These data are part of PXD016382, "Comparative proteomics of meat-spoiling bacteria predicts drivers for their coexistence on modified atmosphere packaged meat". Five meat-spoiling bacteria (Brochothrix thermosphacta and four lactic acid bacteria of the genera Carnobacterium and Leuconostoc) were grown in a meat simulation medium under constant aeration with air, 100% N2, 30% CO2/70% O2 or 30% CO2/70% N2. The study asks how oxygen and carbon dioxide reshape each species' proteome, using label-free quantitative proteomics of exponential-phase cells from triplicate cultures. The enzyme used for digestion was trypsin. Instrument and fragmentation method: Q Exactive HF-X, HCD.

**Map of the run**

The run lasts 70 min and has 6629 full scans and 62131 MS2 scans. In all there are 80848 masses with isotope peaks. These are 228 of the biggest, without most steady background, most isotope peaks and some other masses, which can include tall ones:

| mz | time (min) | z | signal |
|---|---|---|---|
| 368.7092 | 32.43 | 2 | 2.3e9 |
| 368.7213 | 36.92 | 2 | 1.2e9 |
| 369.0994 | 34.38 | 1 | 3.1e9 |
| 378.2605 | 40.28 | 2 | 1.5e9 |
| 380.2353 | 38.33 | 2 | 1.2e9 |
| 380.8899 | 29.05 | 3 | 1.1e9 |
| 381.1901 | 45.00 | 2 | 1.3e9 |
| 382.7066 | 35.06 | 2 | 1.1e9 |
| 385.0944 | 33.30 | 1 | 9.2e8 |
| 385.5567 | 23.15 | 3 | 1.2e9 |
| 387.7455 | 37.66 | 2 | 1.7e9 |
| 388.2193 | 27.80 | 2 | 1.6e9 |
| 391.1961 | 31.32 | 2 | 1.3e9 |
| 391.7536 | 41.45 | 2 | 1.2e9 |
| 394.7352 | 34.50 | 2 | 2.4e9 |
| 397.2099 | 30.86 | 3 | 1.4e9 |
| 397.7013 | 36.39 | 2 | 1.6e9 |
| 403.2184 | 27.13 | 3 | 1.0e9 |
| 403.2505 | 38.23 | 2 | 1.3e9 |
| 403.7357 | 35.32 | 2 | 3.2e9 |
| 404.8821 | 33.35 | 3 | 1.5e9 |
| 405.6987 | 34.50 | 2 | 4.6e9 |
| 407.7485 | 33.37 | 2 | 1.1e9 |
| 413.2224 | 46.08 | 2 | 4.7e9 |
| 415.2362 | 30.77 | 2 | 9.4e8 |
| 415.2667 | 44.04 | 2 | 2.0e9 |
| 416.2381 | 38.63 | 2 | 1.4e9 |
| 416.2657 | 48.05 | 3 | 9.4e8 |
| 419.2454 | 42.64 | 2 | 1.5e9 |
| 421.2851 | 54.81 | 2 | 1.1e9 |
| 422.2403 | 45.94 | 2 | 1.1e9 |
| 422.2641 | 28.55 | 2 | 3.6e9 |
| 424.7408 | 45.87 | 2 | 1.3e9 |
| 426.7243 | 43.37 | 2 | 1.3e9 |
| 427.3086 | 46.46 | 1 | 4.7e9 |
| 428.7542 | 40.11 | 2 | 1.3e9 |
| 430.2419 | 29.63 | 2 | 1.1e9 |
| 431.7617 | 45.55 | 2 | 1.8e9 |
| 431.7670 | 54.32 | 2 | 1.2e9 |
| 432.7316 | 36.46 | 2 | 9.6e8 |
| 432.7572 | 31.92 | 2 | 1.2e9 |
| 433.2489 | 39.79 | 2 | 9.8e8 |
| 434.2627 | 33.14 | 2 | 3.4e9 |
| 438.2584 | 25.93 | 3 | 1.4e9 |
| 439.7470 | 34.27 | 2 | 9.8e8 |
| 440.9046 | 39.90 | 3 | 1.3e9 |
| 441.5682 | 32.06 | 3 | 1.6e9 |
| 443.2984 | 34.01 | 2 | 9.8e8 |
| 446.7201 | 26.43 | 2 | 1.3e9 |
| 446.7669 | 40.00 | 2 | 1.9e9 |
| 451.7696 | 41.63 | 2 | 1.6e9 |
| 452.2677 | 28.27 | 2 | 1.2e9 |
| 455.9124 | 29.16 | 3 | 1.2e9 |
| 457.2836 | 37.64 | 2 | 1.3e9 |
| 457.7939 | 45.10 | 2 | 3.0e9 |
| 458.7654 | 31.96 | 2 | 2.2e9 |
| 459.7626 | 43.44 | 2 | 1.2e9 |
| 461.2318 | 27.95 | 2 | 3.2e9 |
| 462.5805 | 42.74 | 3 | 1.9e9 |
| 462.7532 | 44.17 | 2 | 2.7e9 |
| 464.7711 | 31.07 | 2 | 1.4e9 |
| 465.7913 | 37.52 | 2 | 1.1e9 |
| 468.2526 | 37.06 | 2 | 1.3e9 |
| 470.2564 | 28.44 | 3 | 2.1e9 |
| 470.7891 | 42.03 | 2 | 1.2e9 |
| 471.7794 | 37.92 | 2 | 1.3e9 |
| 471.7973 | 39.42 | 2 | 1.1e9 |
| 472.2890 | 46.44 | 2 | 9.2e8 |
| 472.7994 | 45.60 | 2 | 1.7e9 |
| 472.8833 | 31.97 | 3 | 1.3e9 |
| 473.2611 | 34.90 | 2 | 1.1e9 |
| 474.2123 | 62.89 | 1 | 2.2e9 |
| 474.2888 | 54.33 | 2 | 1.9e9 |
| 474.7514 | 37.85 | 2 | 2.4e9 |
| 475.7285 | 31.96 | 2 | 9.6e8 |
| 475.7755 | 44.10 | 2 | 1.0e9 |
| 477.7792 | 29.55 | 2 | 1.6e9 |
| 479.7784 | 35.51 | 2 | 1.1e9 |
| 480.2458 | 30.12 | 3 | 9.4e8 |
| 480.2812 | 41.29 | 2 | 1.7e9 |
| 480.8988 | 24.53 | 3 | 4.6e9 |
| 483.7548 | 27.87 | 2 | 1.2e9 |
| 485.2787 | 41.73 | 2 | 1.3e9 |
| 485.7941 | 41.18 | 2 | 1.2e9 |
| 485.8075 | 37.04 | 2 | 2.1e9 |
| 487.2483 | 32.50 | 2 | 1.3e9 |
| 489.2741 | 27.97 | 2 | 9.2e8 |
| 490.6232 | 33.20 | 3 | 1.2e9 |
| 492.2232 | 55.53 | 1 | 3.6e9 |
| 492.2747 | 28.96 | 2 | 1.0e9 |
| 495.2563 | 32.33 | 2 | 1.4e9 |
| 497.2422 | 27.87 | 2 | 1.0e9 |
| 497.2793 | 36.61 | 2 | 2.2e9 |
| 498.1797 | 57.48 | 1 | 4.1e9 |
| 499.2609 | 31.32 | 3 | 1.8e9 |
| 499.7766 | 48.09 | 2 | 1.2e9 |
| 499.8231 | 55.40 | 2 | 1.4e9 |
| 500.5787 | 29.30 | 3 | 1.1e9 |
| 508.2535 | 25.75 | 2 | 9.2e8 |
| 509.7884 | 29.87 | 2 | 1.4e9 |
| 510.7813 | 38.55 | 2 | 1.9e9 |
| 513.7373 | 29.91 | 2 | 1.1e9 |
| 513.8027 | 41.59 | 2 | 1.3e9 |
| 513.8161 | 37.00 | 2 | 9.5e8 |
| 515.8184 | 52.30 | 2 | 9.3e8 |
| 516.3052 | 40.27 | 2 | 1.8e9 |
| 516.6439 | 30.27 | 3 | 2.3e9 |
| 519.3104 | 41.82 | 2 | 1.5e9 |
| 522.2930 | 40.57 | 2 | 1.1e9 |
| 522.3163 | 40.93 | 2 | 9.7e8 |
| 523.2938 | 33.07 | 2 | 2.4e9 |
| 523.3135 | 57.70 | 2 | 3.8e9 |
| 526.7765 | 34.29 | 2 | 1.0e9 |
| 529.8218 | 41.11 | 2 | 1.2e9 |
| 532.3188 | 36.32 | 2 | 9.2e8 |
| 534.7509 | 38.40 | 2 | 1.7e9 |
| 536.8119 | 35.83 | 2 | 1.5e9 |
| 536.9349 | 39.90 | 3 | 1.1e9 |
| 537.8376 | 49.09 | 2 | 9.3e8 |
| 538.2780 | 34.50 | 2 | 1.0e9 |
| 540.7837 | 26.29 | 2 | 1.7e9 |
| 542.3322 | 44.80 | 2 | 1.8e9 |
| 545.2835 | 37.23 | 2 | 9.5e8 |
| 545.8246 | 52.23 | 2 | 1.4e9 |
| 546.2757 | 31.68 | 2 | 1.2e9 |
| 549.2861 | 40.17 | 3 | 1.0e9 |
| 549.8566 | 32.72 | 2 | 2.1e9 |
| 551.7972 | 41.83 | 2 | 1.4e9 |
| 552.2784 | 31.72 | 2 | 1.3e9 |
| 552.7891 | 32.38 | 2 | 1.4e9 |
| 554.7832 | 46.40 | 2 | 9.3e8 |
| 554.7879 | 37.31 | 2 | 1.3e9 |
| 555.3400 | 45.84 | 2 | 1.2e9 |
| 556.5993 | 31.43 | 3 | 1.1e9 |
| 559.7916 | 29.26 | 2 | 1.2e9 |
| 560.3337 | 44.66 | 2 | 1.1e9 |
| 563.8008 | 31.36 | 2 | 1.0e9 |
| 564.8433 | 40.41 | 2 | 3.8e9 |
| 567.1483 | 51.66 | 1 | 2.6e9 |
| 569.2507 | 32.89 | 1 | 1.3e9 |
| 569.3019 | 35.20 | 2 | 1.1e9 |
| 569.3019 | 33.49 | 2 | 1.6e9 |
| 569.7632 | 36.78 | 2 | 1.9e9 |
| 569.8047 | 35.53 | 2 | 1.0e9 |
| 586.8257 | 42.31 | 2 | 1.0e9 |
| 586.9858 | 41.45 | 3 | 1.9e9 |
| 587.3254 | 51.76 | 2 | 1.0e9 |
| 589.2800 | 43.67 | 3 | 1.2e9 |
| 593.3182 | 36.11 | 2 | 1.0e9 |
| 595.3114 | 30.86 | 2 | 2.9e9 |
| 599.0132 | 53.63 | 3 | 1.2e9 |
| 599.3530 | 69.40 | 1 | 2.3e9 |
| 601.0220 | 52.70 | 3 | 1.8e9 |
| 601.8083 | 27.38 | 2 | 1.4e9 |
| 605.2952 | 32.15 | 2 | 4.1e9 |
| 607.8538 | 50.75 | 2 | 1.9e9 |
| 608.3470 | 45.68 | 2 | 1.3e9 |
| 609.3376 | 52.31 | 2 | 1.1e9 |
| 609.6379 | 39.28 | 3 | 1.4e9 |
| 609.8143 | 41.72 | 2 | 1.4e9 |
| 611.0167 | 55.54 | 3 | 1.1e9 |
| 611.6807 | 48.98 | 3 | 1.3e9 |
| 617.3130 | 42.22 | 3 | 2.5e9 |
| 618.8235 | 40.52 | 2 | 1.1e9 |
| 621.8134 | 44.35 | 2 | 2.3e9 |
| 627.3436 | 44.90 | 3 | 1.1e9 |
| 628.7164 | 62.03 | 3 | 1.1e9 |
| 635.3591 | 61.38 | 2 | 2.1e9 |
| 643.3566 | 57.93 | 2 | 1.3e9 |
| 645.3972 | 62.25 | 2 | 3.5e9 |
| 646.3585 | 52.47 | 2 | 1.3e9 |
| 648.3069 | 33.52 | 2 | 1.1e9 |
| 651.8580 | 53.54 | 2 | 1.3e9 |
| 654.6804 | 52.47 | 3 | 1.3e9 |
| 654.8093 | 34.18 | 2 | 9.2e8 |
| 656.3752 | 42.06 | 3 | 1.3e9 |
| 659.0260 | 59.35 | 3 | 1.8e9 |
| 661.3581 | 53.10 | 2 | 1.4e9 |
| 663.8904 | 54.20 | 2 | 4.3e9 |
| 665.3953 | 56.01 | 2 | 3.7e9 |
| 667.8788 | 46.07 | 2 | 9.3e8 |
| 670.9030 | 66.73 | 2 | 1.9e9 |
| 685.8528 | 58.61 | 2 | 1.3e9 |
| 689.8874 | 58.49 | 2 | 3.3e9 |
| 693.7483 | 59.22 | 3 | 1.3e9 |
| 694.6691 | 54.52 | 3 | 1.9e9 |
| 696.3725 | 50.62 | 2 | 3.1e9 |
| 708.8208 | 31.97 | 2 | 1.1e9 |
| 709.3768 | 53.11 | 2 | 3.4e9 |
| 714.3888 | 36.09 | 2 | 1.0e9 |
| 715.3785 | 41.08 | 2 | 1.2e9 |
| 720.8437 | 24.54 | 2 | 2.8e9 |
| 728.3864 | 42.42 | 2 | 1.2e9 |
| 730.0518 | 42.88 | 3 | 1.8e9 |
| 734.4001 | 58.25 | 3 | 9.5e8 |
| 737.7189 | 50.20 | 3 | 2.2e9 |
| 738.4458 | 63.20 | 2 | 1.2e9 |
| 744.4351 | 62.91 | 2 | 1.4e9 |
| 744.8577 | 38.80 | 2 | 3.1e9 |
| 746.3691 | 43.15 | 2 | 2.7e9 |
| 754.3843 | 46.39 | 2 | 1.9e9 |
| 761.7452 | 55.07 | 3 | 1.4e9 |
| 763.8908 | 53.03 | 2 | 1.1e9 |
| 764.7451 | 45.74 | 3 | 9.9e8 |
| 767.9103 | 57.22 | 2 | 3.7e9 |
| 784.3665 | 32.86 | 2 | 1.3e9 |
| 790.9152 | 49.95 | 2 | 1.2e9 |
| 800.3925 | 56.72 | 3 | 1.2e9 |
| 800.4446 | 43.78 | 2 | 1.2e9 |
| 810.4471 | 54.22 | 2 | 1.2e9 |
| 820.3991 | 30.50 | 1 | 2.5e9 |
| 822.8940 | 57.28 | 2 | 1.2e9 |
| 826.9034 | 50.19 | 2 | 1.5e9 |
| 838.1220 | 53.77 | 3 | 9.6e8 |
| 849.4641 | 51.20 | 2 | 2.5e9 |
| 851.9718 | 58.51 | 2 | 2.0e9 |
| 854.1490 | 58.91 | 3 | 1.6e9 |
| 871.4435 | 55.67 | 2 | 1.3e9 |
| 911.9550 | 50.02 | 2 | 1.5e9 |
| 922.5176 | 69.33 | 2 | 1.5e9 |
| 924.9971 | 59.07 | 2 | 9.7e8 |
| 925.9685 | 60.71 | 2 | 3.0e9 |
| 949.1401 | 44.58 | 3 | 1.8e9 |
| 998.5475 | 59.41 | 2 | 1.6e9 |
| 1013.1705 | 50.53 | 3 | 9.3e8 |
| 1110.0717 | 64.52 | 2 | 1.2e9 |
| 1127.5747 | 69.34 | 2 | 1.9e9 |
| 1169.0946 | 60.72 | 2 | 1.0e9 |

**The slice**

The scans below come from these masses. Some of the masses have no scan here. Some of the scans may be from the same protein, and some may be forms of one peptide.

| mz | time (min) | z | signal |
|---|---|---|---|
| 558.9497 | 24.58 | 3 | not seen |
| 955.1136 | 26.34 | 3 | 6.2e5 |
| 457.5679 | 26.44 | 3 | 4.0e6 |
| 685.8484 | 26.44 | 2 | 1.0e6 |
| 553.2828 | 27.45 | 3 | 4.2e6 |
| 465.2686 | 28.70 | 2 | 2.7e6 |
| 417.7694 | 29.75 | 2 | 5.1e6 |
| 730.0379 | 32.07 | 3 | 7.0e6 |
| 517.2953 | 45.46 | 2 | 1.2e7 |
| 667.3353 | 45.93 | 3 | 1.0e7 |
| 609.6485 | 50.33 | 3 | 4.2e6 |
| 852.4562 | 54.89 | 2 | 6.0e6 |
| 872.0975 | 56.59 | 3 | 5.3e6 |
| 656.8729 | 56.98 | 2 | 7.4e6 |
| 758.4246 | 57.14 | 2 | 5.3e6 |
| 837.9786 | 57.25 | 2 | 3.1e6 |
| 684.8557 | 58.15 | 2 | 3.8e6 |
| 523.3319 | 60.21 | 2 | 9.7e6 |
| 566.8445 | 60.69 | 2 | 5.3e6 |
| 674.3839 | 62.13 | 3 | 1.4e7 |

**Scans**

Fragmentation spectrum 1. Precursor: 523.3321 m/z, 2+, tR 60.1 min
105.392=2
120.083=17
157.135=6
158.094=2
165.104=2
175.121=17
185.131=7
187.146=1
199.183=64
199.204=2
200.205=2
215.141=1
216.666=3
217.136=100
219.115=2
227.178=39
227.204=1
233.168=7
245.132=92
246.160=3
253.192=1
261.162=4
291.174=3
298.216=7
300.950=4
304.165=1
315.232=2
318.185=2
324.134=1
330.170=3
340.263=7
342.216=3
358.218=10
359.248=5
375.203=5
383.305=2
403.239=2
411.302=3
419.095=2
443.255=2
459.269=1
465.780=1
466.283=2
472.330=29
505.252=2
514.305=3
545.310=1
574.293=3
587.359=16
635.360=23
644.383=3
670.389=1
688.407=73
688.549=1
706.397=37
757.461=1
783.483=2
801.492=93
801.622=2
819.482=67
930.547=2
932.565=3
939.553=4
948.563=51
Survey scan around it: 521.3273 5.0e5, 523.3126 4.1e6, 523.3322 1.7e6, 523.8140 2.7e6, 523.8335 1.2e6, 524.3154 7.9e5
Proposed peptide: LILAIFAER [very high, 99%]
Protein: GTPase HflX (hflX, A0AAW9JKV7)
Annotated peaks:
175.12: y1
304.17: y2
375.20: y3
635.36: y5
318.19: y5²⁺
706.40: y6
819.48: y7
932.57: y8
227.18: b2
340.26: b3
411.30: b4
158.09: y1-NH3
505.25: y4-NH3
199.18: a2
383.31: a4
298.22: internal-ILA
403.24: internal-AIFA
120.08: immonium F
Apparently also in the isolation window: PFITDILAR/2 at m/z 523.31, with b2 245.13, y2 246.16, b3 358.22, b4 459.27, y4 472.33, b5 574.29, y5 587.36, y6 688.41, y7 801.49, y8 948.56

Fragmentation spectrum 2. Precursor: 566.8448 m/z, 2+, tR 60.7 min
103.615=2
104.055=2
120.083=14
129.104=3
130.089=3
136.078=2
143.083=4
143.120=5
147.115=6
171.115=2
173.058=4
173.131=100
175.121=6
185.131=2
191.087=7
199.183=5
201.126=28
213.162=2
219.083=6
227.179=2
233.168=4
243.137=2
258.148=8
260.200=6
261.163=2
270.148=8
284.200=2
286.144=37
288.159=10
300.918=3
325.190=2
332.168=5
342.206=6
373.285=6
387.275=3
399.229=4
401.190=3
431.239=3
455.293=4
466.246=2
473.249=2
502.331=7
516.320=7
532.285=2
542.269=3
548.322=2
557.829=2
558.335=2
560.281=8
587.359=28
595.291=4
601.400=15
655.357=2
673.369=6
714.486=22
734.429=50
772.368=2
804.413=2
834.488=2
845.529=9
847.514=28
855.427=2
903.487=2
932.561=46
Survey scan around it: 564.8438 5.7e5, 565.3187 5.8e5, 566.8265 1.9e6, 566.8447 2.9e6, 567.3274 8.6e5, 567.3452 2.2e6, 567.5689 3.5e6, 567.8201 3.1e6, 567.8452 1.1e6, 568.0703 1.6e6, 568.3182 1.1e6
Proposed peptide: SLSMLVEIIK [very high, 99%]
Protein: GTPase HflX (hflX, A0AAW9JKV7)
Annotated peaks:
147.12: y1
260.20: y2
373.29: y3
502.33: y4
601.40: y5
714.49: y6
845.53: y7
932.56: y8
201.13: b2
288.16: b3
532.29: b5
129.10: y1-H2O
130.09: y1-NH3
270.15: b3-H2O
401.19: b4-H2O
173.13: a2
558.34: p-NH3²⁺
191.09: internal-SM-CO
199.18: internal-II-CO
213.16: internal-LV
219.08: internal-SM
227.18: internal-II
243.14: internal-EI
332.17: internal-LSM
342.21: internal-LVE
431.24: internal-SMLV
455.29: internal-LVEI
473.25: internal-MLVE
104.06: immonium M
Apparently also in the isolation window: DGLLFAEIVR/2 at m/z 566.83, with b2 173.06, y1 175.12, b3 286.14, y3 387.28, b4 399.23, y4 516.32, y5 587.36, y6 734.43, y7 847.51

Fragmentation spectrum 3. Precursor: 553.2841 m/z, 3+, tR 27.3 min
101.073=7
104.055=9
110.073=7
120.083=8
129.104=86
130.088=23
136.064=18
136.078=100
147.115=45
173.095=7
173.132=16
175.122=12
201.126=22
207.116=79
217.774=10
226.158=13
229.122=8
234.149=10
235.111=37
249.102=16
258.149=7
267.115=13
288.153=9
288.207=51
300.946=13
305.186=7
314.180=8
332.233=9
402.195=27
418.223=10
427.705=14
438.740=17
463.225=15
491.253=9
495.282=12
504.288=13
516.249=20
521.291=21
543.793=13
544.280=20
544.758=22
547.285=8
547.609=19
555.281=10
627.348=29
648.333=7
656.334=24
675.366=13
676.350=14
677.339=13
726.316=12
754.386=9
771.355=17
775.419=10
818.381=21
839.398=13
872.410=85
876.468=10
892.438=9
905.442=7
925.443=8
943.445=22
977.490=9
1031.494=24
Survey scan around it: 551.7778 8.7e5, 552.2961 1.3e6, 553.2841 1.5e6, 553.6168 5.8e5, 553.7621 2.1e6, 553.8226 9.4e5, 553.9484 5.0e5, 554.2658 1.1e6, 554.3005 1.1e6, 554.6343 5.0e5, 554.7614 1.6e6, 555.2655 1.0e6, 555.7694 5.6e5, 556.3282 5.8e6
Proposed peptide: MRNPKPQEWQSEK [high, 90%]
Protein: Anaerobic ribonucleoside-triphosphate reductase-activating protein (nrdG, A0AAW9K8H6)
Annotated peaks:
147.12: y1
491.25: y4
677.34: y5
1031.49: y8
516.25: y8²⁺
288.15: b2
402.20: b3
627.35: b5
314.18: b5²⁺
648.33: b10²⁺
129.10: y1-H2O
130.09: y1-NH3
258.15: y2-H2O
173.10: y3-H2O²⁺
418.22: b7-NH3²⁺
547.29: p-H2O³⁺
547.61: p-NH3³⁺
101.07: immonium Q
104.06: immonium M
Apparently also in the isolation window: YATDTSYASK/2 at m/z 553.76, with y2 234.15, b2 235.11, y3 305.19, y5 555.28, y6 656.33, y8 872.41, y9 943.45

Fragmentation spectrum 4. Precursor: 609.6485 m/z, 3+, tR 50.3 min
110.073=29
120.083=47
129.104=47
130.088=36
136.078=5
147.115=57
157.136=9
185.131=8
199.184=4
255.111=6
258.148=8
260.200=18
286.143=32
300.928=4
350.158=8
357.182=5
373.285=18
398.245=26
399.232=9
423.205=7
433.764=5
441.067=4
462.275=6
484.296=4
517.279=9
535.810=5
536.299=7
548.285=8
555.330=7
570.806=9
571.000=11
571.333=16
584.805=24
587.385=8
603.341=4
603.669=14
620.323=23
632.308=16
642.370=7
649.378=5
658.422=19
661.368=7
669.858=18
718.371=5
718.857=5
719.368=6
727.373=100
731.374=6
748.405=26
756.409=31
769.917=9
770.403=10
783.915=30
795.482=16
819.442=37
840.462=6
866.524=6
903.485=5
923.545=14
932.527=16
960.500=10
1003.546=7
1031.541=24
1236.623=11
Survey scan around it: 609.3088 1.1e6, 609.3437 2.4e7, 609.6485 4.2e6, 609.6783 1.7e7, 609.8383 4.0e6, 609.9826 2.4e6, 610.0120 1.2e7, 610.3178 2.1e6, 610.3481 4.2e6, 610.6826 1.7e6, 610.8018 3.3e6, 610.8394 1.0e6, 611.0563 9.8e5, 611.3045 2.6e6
Proposed peptide: IADYKPFNFVDGEGVR [high, 85%] or other [very low, 15%]
Protein: Anaerobic ribonucleoside-triphosphate reductase-activating protein (nrdG, A0AAW9K8H6)
Annotated peaks:
517.28: y5
632.31: y6
731.37: y7
1236.62: y11
185.13: b2
157.14: a2
120.08: immonium F
136.08: immonium Y
Apparently also in the isolation window: DRVLASNFGAHAVDLLK/3 at m/z 609.34, with y1 147.12, y2 260.20, y3 373.29, b4 484.30, b5 555.33, y5 587.39, b6 642.37, y6 658.42, b7 756.41, y7 795.48, y8 866.52, b8 903.49, y9 923.55, b9 960.50, b10 1031.54

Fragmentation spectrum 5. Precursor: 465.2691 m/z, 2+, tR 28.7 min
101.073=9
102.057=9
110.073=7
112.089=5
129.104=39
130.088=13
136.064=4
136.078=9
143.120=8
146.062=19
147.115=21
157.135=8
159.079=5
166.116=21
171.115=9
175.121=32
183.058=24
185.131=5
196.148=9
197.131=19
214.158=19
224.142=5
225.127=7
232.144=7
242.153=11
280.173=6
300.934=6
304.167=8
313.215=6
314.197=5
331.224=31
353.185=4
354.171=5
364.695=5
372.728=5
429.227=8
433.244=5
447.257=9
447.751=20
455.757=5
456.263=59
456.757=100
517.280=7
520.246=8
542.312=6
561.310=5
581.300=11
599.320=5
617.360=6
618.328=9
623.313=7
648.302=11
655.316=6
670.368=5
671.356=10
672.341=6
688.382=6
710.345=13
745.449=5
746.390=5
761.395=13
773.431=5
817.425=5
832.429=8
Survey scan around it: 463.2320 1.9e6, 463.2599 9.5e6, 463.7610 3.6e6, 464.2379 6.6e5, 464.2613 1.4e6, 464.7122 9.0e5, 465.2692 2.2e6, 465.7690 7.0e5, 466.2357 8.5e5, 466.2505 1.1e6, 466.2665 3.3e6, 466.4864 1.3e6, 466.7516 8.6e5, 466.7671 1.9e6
Proposed peptide: QIELDRR [high, 95%]
Protein: GTPase HflX (hflX, A0AAW9JKV7)
Annotated peaks:
175.12: y1
331.22: y2
280.17: y4²⁺
688.38: y5
242.15: b2
313.22: y2-H2O
314.20: y2-NH3
429.23: y3-NH3
542.31: y4-NH3
670.37: y5-H2O
671.36: y5-NH3
224.14: b2-H2O
225.13: b2-NH3
353.19: b3-H2O
354.17: b3-NH3
581.30: b5-H2O
101.07: a1
214.16: a2
456.26: p-H2O²⁺
456.76: p-NH3²⁺
102.06: immonium E
112.09: immonium R-NH3

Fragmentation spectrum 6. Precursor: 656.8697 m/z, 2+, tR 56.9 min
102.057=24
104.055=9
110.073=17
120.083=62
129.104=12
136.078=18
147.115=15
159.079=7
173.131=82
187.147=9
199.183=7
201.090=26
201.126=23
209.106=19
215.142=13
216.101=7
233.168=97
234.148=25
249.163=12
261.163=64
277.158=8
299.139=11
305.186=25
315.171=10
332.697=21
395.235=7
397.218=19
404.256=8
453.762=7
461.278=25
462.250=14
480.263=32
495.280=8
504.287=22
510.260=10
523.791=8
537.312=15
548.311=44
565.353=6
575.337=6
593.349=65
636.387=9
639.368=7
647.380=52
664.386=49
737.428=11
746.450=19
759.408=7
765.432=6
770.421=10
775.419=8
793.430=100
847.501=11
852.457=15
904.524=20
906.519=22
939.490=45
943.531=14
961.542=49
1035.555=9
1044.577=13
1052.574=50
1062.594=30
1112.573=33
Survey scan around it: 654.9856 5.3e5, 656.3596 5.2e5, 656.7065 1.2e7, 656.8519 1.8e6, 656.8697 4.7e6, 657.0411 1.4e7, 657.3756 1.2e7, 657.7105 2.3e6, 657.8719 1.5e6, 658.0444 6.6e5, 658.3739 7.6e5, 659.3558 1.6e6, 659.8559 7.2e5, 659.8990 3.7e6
Proposed peptide: FLLSDTVGFVSK [very high, 99%]
Protein: GTPase HflX (hflX, A0AAW9JKV7)
Annotated peaks:
147.12: y1
234.15: y2
537.31: y5
737.43: y7
852.46: y8
939.49: y9
1052.57: y10
261.16: b2
461.28: b4
129.10: y1-H2O
1035.56: y10-NH3
233.17: a2
120.08: immonium F
Apparently also in the isolation window: HAASLIAELTGGTVVSGVASK/3 at m/z 656.71, with b2 209.11, y3 305.19, y4 404.26, b5 480.26, y6 548.31, b6 593.35, y7 647.38, b7 664.39, y8 746.45, b8 793.43, y9 847.50, y10 904.52, b9 906.52, y11 961.54, y12 1062.59

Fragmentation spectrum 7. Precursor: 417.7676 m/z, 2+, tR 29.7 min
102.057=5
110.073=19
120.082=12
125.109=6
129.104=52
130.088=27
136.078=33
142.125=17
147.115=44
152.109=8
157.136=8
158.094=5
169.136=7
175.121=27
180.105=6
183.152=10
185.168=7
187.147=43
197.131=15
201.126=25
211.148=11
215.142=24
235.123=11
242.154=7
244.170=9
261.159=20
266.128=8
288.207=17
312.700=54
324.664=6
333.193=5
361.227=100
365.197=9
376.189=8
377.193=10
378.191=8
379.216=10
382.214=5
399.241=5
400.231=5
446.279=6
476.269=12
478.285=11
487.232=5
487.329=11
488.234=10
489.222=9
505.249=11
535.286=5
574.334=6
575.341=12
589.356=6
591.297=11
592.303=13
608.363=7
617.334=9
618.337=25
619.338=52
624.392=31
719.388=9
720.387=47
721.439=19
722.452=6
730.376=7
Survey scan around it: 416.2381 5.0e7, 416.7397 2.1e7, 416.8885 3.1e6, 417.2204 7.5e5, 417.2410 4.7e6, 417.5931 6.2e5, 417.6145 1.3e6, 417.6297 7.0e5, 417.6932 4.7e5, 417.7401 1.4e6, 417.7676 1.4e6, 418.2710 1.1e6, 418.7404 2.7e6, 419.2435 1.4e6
Proposed peptide: LPHQLVK [very high, 99%]
Protein: GTPase HflX (hflX, A0AAW9JKV7)
Annotated peaks:
147.12: y1
487.33: y4
244.17: y4²⁺
624.39: y5
312.70: y5²⁺
721.44: y6
361.23: y6²⁺
211.15: b2
476.27: b4
589.36: b5
129.10: y1-H2O
130.09: y1-NH3
183.15: a2
379.22: internal-HQL
478.29: internal-HQLV
575.34: internal-PHQLV
110.07: immonium H

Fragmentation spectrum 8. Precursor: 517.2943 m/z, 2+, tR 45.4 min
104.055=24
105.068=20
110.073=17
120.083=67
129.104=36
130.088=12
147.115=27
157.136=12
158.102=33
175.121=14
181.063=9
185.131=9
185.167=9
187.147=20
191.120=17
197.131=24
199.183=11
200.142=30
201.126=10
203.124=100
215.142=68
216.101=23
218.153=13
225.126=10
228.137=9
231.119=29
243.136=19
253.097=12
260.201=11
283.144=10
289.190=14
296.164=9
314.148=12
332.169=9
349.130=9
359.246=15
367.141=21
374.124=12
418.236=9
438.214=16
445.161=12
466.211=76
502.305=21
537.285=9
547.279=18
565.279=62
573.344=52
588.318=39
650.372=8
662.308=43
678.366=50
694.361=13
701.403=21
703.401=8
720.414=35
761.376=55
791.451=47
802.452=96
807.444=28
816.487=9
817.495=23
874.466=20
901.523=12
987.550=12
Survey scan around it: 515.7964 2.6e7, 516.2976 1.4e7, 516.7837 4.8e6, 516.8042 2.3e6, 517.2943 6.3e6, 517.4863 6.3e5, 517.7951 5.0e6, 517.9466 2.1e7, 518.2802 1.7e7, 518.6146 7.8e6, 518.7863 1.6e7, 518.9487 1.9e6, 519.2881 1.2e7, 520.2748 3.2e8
Proposed peptide: ELAFANQLK [very high, 99%]
Protein: GTPase HflX (hflX, A0AAW9JKV7)
Annotated peaks:
147.12: y1
260.20: y2
502.31: y4
573.34: y5
720.41: y6
791.45: y7
243.14: b2
129.10: y1-H2O
130.09: y1-NH3
225.13: b2-H2O
296.16: b3-H2O
215.14: a2
314.15: internal-ANQ
120.08: immonium F
Apparently also in the isolation window: HDNVVLIVDEEAAK/3 at m/z 517.95, with y2 218.15, b2 253.10, y3 289.19, b3 367.14, y4 418.24, b4 466.21, y5 547.28, b5 565.28, y6 662.31, b6 678.37, y7 761.38, y8 874.47, y9 987.55

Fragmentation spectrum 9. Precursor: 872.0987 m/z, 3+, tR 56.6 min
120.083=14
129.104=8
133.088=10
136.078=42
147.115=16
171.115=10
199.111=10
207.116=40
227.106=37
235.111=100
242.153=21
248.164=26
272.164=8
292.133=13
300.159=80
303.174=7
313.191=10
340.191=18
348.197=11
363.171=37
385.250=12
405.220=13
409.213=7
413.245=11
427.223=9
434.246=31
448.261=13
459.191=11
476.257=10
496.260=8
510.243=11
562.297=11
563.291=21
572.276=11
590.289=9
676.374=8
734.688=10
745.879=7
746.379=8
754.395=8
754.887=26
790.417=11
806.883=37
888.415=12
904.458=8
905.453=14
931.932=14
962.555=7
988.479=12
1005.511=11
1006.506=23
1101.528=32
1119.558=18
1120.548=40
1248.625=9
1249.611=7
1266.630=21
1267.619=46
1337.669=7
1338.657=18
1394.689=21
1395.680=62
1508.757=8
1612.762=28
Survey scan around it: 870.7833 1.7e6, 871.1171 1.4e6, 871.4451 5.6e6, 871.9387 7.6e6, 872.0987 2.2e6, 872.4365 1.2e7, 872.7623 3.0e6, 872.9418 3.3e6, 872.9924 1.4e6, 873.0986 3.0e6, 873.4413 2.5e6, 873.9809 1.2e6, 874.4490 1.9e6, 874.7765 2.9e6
Proposed peptide: ADLIPEISYPTYEDNHFIYSAR [high, 90%]
Protein: GTPase HflX (hflX, A0AAW9JKV7)
Annotated peaks:
496.26: y4
1612.76: y13
806.88: y13²⁺
888.42: y14²⁺
931.93: y15²⁺
988.48: y16²⁺
1101.53: y18²⁺
300.16: b3
413.25: b4
272.16: a3
385.25: a4
340.19: internal-IPE
427.22: internal-PEIS
590.29: internal-PEISY
120.08: immonium F
136.08: immonium Y
Apparently also in the isolation window: YAIGAFNTNNLEWTK/2 at m/z 871.44, with y1 147.12, b2 235.11, y2 248.16, b3 348.20, b4 405.22, y3 434.25, b5 476.26, y4 563.29, y5 676.37, y6 790.42, y7 904.46, y8 1005.51, y9 1119.56, y10 1266.63, y11 1337.67, y12 1394.69

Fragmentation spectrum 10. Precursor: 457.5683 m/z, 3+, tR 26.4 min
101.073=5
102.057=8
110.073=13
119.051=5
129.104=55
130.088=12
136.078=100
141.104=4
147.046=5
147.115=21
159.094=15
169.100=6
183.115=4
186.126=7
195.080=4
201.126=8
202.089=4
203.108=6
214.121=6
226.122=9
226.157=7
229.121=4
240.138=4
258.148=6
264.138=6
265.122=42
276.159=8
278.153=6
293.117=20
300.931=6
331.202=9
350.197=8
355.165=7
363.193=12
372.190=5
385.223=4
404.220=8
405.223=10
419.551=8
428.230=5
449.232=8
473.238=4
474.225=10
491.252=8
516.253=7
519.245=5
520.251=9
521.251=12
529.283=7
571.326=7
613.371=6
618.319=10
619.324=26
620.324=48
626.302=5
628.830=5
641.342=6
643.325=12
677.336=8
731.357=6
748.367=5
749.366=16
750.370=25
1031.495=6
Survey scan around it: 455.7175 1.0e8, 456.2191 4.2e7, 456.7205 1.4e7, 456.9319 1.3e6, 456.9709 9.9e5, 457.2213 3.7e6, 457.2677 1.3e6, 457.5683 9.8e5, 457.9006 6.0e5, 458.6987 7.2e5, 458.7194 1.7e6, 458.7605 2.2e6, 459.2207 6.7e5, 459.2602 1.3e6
Compared with scan 3, the neutral mass is about 287.15 Da lighter. Shared peaks include scan 3's y1, y4, y5, y8 and y8²⁺.
Proposed peptide: NPKPQEWQSEK [very high, 99%]
Protein: Anaerobic ribonucleoside-triphosphate reductase-activating protein (nrdG, A0AAW9K8H6)
Annotated peaks:
147.12: y1
276.16: y2
363.19: y3
491.25: y4
677.34: y5
1031.50: y8
516.25: y8²⁺
628.83: y10²⁺
419.55: y10³⁺
129.10: y1-H2O
130.09: y1-NH3
258.15: y2-H2O
473.24: y4-H2O
474.23: y4-NH3
195.08: b2-NH3
101.07: immonium Q
102.06: immonium E
159.09: immonium W

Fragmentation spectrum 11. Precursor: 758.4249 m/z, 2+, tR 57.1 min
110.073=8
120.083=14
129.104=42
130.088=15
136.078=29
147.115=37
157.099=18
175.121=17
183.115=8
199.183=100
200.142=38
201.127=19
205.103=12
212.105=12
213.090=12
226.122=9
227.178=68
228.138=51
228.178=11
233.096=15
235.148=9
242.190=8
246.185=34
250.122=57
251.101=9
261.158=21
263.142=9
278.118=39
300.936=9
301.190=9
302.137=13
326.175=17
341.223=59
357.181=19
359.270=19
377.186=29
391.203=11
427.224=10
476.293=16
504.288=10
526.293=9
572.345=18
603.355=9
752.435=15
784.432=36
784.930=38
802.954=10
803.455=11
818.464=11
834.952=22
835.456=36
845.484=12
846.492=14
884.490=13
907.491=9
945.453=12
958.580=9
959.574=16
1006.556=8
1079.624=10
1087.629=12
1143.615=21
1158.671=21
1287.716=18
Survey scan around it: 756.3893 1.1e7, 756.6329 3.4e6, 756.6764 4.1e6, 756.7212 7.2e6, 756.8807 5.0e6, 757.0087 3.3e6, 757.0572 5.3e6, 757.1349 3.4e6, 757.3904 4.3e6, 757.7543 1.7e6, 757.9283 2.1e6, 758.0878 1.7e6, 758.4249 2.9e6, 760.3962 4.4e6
Proposed peptide: NLEAQ[+0.9840]LELTVIDR isolated at M+1 [low, 40%] or other [low, 60%]
Protein: GTPase HflX (hflX, A0AAW9JKV7), if the peptide is right
Annotated peaks:
175.12: y1
603.36: y5
845.48: y7
958.58: y8
228.14: b2
357.18: b3
200.14: a2
846.49: y7 13C

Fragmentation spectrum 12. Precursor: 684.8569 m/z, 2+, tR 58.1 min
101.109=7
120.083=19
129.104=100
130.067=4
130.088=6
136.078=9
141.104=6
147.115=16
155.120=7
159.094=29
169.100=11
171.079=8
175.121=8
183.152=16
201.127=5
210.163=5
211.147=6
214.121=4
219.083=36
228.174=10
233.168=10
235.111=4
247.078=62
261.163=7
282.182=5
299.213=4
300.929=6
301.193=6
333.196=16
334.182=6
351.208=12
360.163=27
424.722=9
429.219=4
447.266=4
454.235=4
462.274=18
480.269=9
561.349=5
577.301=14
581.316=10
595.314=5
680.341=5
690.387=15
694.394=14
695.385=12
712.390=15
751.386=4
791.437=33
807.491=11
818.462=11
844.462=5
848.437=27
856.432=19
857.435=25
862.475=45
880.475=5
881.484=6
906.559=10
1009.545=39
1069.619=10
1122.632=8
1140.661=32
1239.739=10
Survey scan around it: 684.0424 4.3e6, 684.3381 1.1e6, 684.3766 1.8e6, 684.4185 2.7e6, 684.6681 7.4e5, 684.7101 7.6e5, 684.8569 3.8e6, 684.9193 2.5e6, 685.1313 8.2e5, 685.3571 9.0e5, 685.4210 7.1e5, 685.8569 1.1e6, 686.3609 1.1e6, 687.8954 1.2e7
Proposed peptide: DMLFATLDTSVR [very high, 99%]
Protein: GTPase HflX (hflX, A0AAW9JKV7)
Annotated peaks:
175.12: y1
462.27: y4
577.30: y5
690.39: y6
791.44: y7
862.48: y8
1009.55: y9
1122.63: y10
247.08: b2
360.16: b3
844.46: y8-H2O
219.08: a2
120.08: immonium F
Apparently also in the isolation window: KVAYVILTFWK/2 at m/z 684.42, with y1 147.12, b2 228.17, b3 299.21, y2 333.20, y3 480.27, b5 561.35, y4 581.32, y6 807.49, y7 906.56, y8 1069.62, y9 1140.66

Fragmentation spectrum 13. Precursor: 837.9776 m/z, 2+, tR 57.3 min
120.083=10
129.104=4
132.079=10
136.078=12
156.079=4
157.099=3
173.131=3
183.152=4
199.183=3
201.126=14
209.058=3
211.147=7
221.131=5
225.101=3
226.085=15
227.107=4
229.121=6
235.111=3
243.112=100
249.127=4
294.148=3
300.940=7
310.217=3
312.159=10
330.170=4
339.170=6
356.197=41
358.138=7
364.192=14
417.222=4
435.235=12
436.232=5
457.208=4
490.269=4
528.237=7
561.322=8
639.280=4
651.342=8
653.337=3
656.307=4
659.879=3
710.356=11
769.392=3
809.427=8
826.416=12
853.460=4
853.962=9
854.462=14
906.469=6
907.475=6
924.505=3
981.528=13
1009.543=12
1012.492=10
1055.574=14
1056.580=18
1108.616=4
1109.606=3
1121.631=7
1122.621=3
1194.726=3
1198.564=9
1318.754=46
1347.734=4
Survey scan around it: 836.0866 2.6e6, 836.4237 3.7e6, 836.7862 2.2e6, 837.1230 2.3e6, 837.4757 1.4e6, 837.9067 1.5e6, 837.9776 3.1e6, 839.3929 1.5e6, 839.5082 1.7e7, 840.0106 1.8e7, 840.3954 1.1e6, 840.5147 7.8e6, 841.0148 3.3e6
Proposed peptide: NQIPLVSLVGYTNAGK isolated at M+1 [very high, 99%]
Protein: GTPase HflX (hflX, A0AAW9JKV7)
Annotated peaks:
490.27: y5
653.34: y6
710.36: y7
809.43: y8
1009.54: y10
1108.62: y11
1318.75: y13
659.88: y13²⁺
243.11: b2
356.20: b3
129.10: y1-H2O
225.10: b2-H2O
226.09: b2-NH3
339.17: b3-NH3
157.10: internal-VG
173.13: internal-SL-CO
183.15: internal-IP-CO
201.13: internal-SL
211.15: internal-IP
310.22: internal-PLV
136.08: immonium Y

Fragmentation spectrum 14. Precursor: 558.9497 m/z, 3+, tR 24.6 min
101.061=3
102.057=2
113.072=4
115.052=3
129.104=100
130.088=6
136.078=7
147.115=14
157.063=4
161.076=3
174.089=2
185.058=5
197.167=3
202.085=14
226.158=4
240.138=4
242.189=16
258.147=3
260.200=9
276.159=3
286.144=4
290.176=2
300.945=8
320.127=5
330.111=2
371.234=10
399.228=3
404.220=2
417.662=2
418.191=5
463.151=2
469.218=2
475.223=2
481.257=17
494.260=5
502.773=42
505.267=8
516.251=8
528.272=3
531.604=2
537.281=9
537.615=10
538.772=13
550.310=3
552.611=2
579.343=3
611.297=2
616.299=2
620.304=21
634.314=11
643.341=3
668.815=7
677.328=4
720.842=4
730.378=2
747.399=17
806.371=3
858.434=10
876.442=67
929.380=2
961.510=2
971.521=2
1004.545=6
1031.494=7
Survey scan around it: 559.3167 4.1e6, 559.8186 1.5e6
Proposed peptide: M[+15.9949]RNPKPQEWQSEK isolated at M+1 [high, 85%] or other [very low, 15%]
Protein: Anaerobic ribonucleoside-triphosphate reductase-activating protein (nrdG, A0AAW9K8H6)
Annotated peaks:
147.12: y1
276.16: y2
677.33: y5
806.37: y6
1031.49: y8
516.25: y8²⁺
418.19: b3
643.34: b5
129.10: y1-H2O
130.09: y1-NH3
258.15: y2-H2O
620.30: y10-NH3²⁺
579.34: b5-CH4SO
537.28: p-CH4SO³⁺
552.61: p-H2O³⁺
102.06: immonium E
537.62: p-CH4SO³⁺ 13C

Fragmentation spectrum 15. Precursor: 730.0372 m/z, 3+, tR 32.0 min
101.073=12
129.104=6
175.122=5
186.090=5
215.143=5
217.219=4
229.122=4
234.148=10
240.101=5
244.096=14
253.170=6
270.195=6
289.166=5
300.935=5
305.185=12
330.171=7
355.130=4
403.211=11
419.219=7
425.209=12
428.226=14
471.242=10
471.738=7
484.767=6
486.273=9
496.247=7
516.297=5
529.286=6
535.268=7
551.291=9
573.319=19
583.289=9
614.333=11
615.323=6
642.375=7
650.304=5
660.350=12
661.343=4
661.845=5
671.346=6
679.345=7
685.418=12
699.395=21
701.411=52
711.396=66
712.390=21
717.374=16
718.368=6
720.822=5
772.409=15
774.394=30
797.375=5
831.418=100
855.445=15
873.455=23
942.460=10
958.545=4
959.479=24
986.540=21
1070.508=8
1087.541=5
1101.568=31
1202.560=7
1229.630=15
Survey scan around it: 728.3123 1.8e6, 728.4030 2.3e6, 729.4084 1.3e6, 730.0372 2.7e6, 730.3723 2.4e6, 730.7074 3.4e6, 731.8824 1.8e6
Proposed peptide: LRTDQGTTLDQQGGGSGLNNR [very high, 99%]
Protein: GTPase HflX (hflX, A0AAW9JKV7)
Annotated peaks:
175.12: y1
289.17: y2
403.21: y3
516.30: y4
573.32: y5
660.35: y6
717.37: y7
774.39: y8
831.42: y9
959.48: y10
1087.54: y11
1202.56: y12
270.20: b2
486.27: b4
614.33: b5
772.41: b7
873.46: b8
986.54: b9
1101.57: b10
551.29: b10²⁺
1229.63: b11
615.32: b11²⁺
679.35: b12²⁺
942.46: y10-NH3
471.24: y10-H2O²⁺
1070.51: y11-NH3
535.27: y11-H2O²⁺
253.17: b2-NH3
855.45: b8-H2O
428.23: b8-H2O²⁺
484.77: b9-H2O²⁺
958.55: a9
186.09: internal-QG
215.14: internal-TL
229.12: internal-LD
244.10: internal-DQ
330.17: internal-TLD
101.07: immonium Q

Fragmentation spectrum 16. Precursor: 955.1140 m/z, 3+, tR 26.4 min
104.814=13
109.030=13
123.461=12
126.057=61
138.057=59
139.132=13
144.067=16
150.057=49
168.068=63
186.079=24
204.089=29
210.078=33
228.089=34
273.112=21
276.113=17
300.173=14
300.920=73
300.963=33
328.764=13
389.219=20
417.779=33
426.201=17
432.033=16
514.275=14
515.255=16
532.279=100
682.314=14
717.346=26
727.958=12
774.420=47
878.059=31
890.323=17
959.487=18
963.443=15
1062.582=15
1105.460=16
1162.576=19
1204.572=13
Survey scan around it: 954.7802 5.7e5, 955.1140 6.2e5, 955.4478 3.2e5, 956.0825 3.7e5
Proposed peptide: no peptide assigned

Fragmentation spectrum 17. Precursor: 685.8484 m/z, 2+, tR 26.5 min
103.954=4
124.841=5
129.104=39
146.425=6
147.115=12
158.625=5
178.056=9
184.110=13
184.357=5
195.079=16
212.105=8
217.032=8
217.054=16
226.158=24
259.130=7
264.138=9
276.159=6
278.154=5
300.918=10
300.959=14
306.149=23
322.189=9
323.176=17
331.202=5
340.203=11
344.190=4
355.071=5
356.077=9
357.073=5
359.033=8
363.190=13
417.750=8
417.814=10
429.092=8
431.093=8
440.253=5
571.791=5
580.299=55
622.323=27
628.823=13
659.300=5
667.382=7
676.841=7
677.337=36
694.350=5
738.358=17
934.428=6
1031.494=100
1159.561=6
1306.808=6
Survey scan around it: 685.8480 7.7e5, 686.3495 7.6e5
Same neutral mass as scan 10, in a different charge state and at about the same time. Recurring here: scan 10's y1, y2, y3, y5, y8 and y10²⁺.
Proposed peptide: NPKPQEWQSEK [very high, 99%]
Protein: Anaerobic ribonucleoside-triphosphate reductase-activating protein (nrdG, A0AAW9K8H6)
Annotated peaks:
147.12: y1
276.16: y2
363.19: y3
677.34: y5
934.43: y7
1031.49: y8
1159.56: y9
580.30: y9²⁺
628.82: y10²⁺
212.11: b2
340.20: b3
694.35: b6
129.10: y1-H2O
259.13: y2-NH3
571.79: y9-NH3²⁺
195.08: b2-NH3
322.19: b3-H2O
323.18: b3-NH3
184.11: a2
676.84: p-H2O²⁺
226.16: internal-PK

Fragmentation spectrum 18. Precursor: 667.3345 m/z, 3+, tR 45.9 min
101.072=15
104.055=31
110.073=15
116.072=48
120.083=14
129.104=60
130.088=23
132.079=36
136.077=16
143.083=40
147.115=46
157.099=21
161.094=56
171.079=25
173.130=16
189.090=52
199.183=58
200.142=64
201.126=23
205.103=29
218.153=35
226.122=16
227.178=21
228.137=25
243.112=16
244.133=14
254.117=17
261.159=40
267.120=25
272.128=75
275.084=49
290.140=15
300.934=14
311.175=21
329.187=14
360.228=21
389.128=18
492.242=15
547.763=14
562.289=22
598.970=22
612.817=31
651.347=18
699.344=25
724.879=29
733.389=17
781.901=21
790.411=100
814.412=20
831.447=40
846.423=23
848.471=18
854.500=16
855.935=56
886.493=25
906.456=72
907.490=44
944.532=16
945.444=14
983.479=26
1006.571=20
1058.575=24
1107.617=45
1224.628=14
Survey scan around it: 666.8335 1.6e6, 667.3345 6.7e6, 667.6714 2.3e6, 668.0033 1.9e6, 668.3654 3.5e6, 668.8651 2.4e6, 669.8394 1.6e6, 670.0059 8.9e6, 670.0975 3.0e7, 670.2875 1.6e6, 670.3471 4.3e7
Proposed peptide: STTMNQLLQHFHSQEAK [very high, 99%]
Protein: GTPase HflX (hflX, A0AAW9JKV7)
Annotated peaks:
147.12: y1
218.15: y2
562.29: y5
699.34: y6
846.42: y7
983.48: y8
492.24: y8²⁺
1224.63: y10
612.82: y10²⁺
733.39: y12²⁺
790.41: y13²⁺
855.94: y14²⁺
906.46: y15²⁺
189.09: b2
290.14: b3
129.10: y1-H2O
130.09: y1-NH3
200.14: y2-H2O
201.13: y2-NH3
329.19: y3-H2O
547.76: y9-NH3²⁺
724.88: y12-NH3²⁺
781.90: y13-NH3²⁺
171.08: b2-H2O
272.13: b3-H2O
161.09: a2
199.18: internal-LL-CO
227.18: internal-LL
243.11: internal-NQ
101.07: immonium Q
104.06: immonium M
110.07: immonium H
120.08: immonium F

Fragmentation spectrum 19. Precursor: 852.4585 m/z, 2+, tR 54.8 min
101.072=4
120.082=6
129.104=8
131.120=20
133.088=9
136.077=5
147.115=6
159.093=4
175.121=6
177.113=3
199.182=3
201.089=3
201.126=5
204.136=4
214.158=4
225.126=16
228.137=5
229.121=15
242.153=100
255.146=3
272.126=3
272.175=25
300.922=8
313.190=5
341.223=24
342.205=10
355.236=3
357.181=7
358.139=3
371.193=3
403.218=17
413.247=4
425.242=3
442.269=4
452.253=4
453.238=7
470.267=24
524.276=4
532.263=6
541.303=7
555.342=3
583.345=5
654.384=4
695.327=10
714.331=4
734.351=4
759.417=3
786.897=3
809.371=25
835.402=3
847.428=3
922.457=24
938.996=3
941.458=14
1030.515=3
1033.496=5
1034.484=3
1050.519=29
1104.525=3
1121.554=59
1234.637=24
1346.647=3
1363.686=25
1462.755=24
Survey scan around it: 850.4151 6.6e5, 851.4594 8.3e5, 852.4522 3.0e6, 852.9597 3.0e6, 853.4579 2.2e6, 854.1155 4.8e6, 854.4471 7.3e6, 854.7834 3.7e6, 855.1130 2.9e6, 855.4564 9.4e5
Proposed peptide: LQVEIAQLNYEMPR [very high, 99%]
Protein: GTPase HflX (hflX, A0AAW9JKV7)
Annotated peaks:
175.12: y1
272.18: y2
403.22: y3
532.26: y4
695.33: y5
809.37: y6
922.46: y7
1050.52: y8
1121.55: y9
1234.64: y10
1363.69: y11
1462.76: y12
242.15: b2
341.22: b3
470.27: b4
654.38: b6
255.15: y2-NH3
1033.50: y8-NH3
1104.53: y9-NH3
1346.65: y11-NH3
225.13: b2-NH3
452.25: b4-H2O
453.24: b4-NH3
214.16: a2
442.27: a4
201.13: internal-VE-CO
228.14: internal-QV
229.12: internal-VE
313.19: internal-IAQ
342.21: internal-VEI
357.18: internal-QVE
413.25: internal-VEIA
101.07: immonium Q
136.08: immonium Y

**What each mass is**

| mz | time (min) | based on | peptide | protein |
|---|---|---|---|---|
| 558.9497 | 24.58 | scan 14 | M[+15.9949]RNPKPQEWQSEK isolated at M+1 | nrdG |
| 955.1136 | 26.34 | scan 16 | unlabelled | - |
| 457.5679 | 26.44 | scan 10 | NPKPQEWQSEK | nrdG |
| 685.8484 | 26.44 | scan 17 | NPKPQEWQSEK | nrdG |
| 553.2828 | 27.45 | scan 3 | MRNPKPQEWQSEK | nrdG |
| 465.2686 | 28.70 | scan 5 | QIELDRR | hflX |
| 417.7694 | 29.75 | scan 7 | LPHQLVK | hflX |
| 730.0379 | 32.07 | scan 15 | LRTDQGTTLDQQGGGSGLNNR | hflX |
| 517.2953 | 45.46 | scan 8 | ELAFANQLK | hflX |
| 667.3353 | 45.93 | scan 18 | STTMNQLLQHFHSQEAK | hflX |
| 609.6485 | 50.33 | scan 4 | IADYKPFNFVDGEGVR | nrdG |
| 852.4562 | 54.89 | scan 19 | LQVEIAQLNYEMPR | hflX |
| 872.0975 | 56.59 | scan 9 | ADLIPEISYPTYEDNHFIYSAR | hflX |
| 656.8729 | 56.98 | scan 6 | FLLSDTVGFVSK | hflX |
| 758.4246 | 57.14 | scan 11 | NLEAQ[+0.9840]LELTVIDR isolated at M+1 (only a guess) | hflX, if the peptide is right |
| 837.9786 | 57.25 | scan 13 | NQIPLVSLVGYTNAGK isolated at M+1 | hflX |
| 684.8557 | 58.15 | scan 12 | DMLFATLDTSVR | hflX |
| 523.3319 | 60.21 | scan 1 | LILAIFAER | hflX |
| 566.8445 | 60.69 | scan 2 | SLSMLVEIIK | hflX |
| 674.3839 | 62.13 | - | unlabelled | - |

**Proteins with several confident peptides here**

- Scans 1, 2, 5, 6, 7, 8, 9, 12, 13, 15, 18 and 19: 12 peptides of GTPase HflX (hflX, A0AAW9JKV7). These scans cover residues 26-34, 100-108, 116-150, 156-162, 192-224, 230-241, 251-269, 323-344 and 348-357 of its 420 residues. Scan 11 may belong here too.
- Scans 3, 4, 10, 14 and 17: 3 peptides of Anaerobic ribonucleoside-triphosphate reductase-activating protein (nrdG, A0AAW9K8H6). These scans cover residues 1-13 and 19-34 of its 185 residues.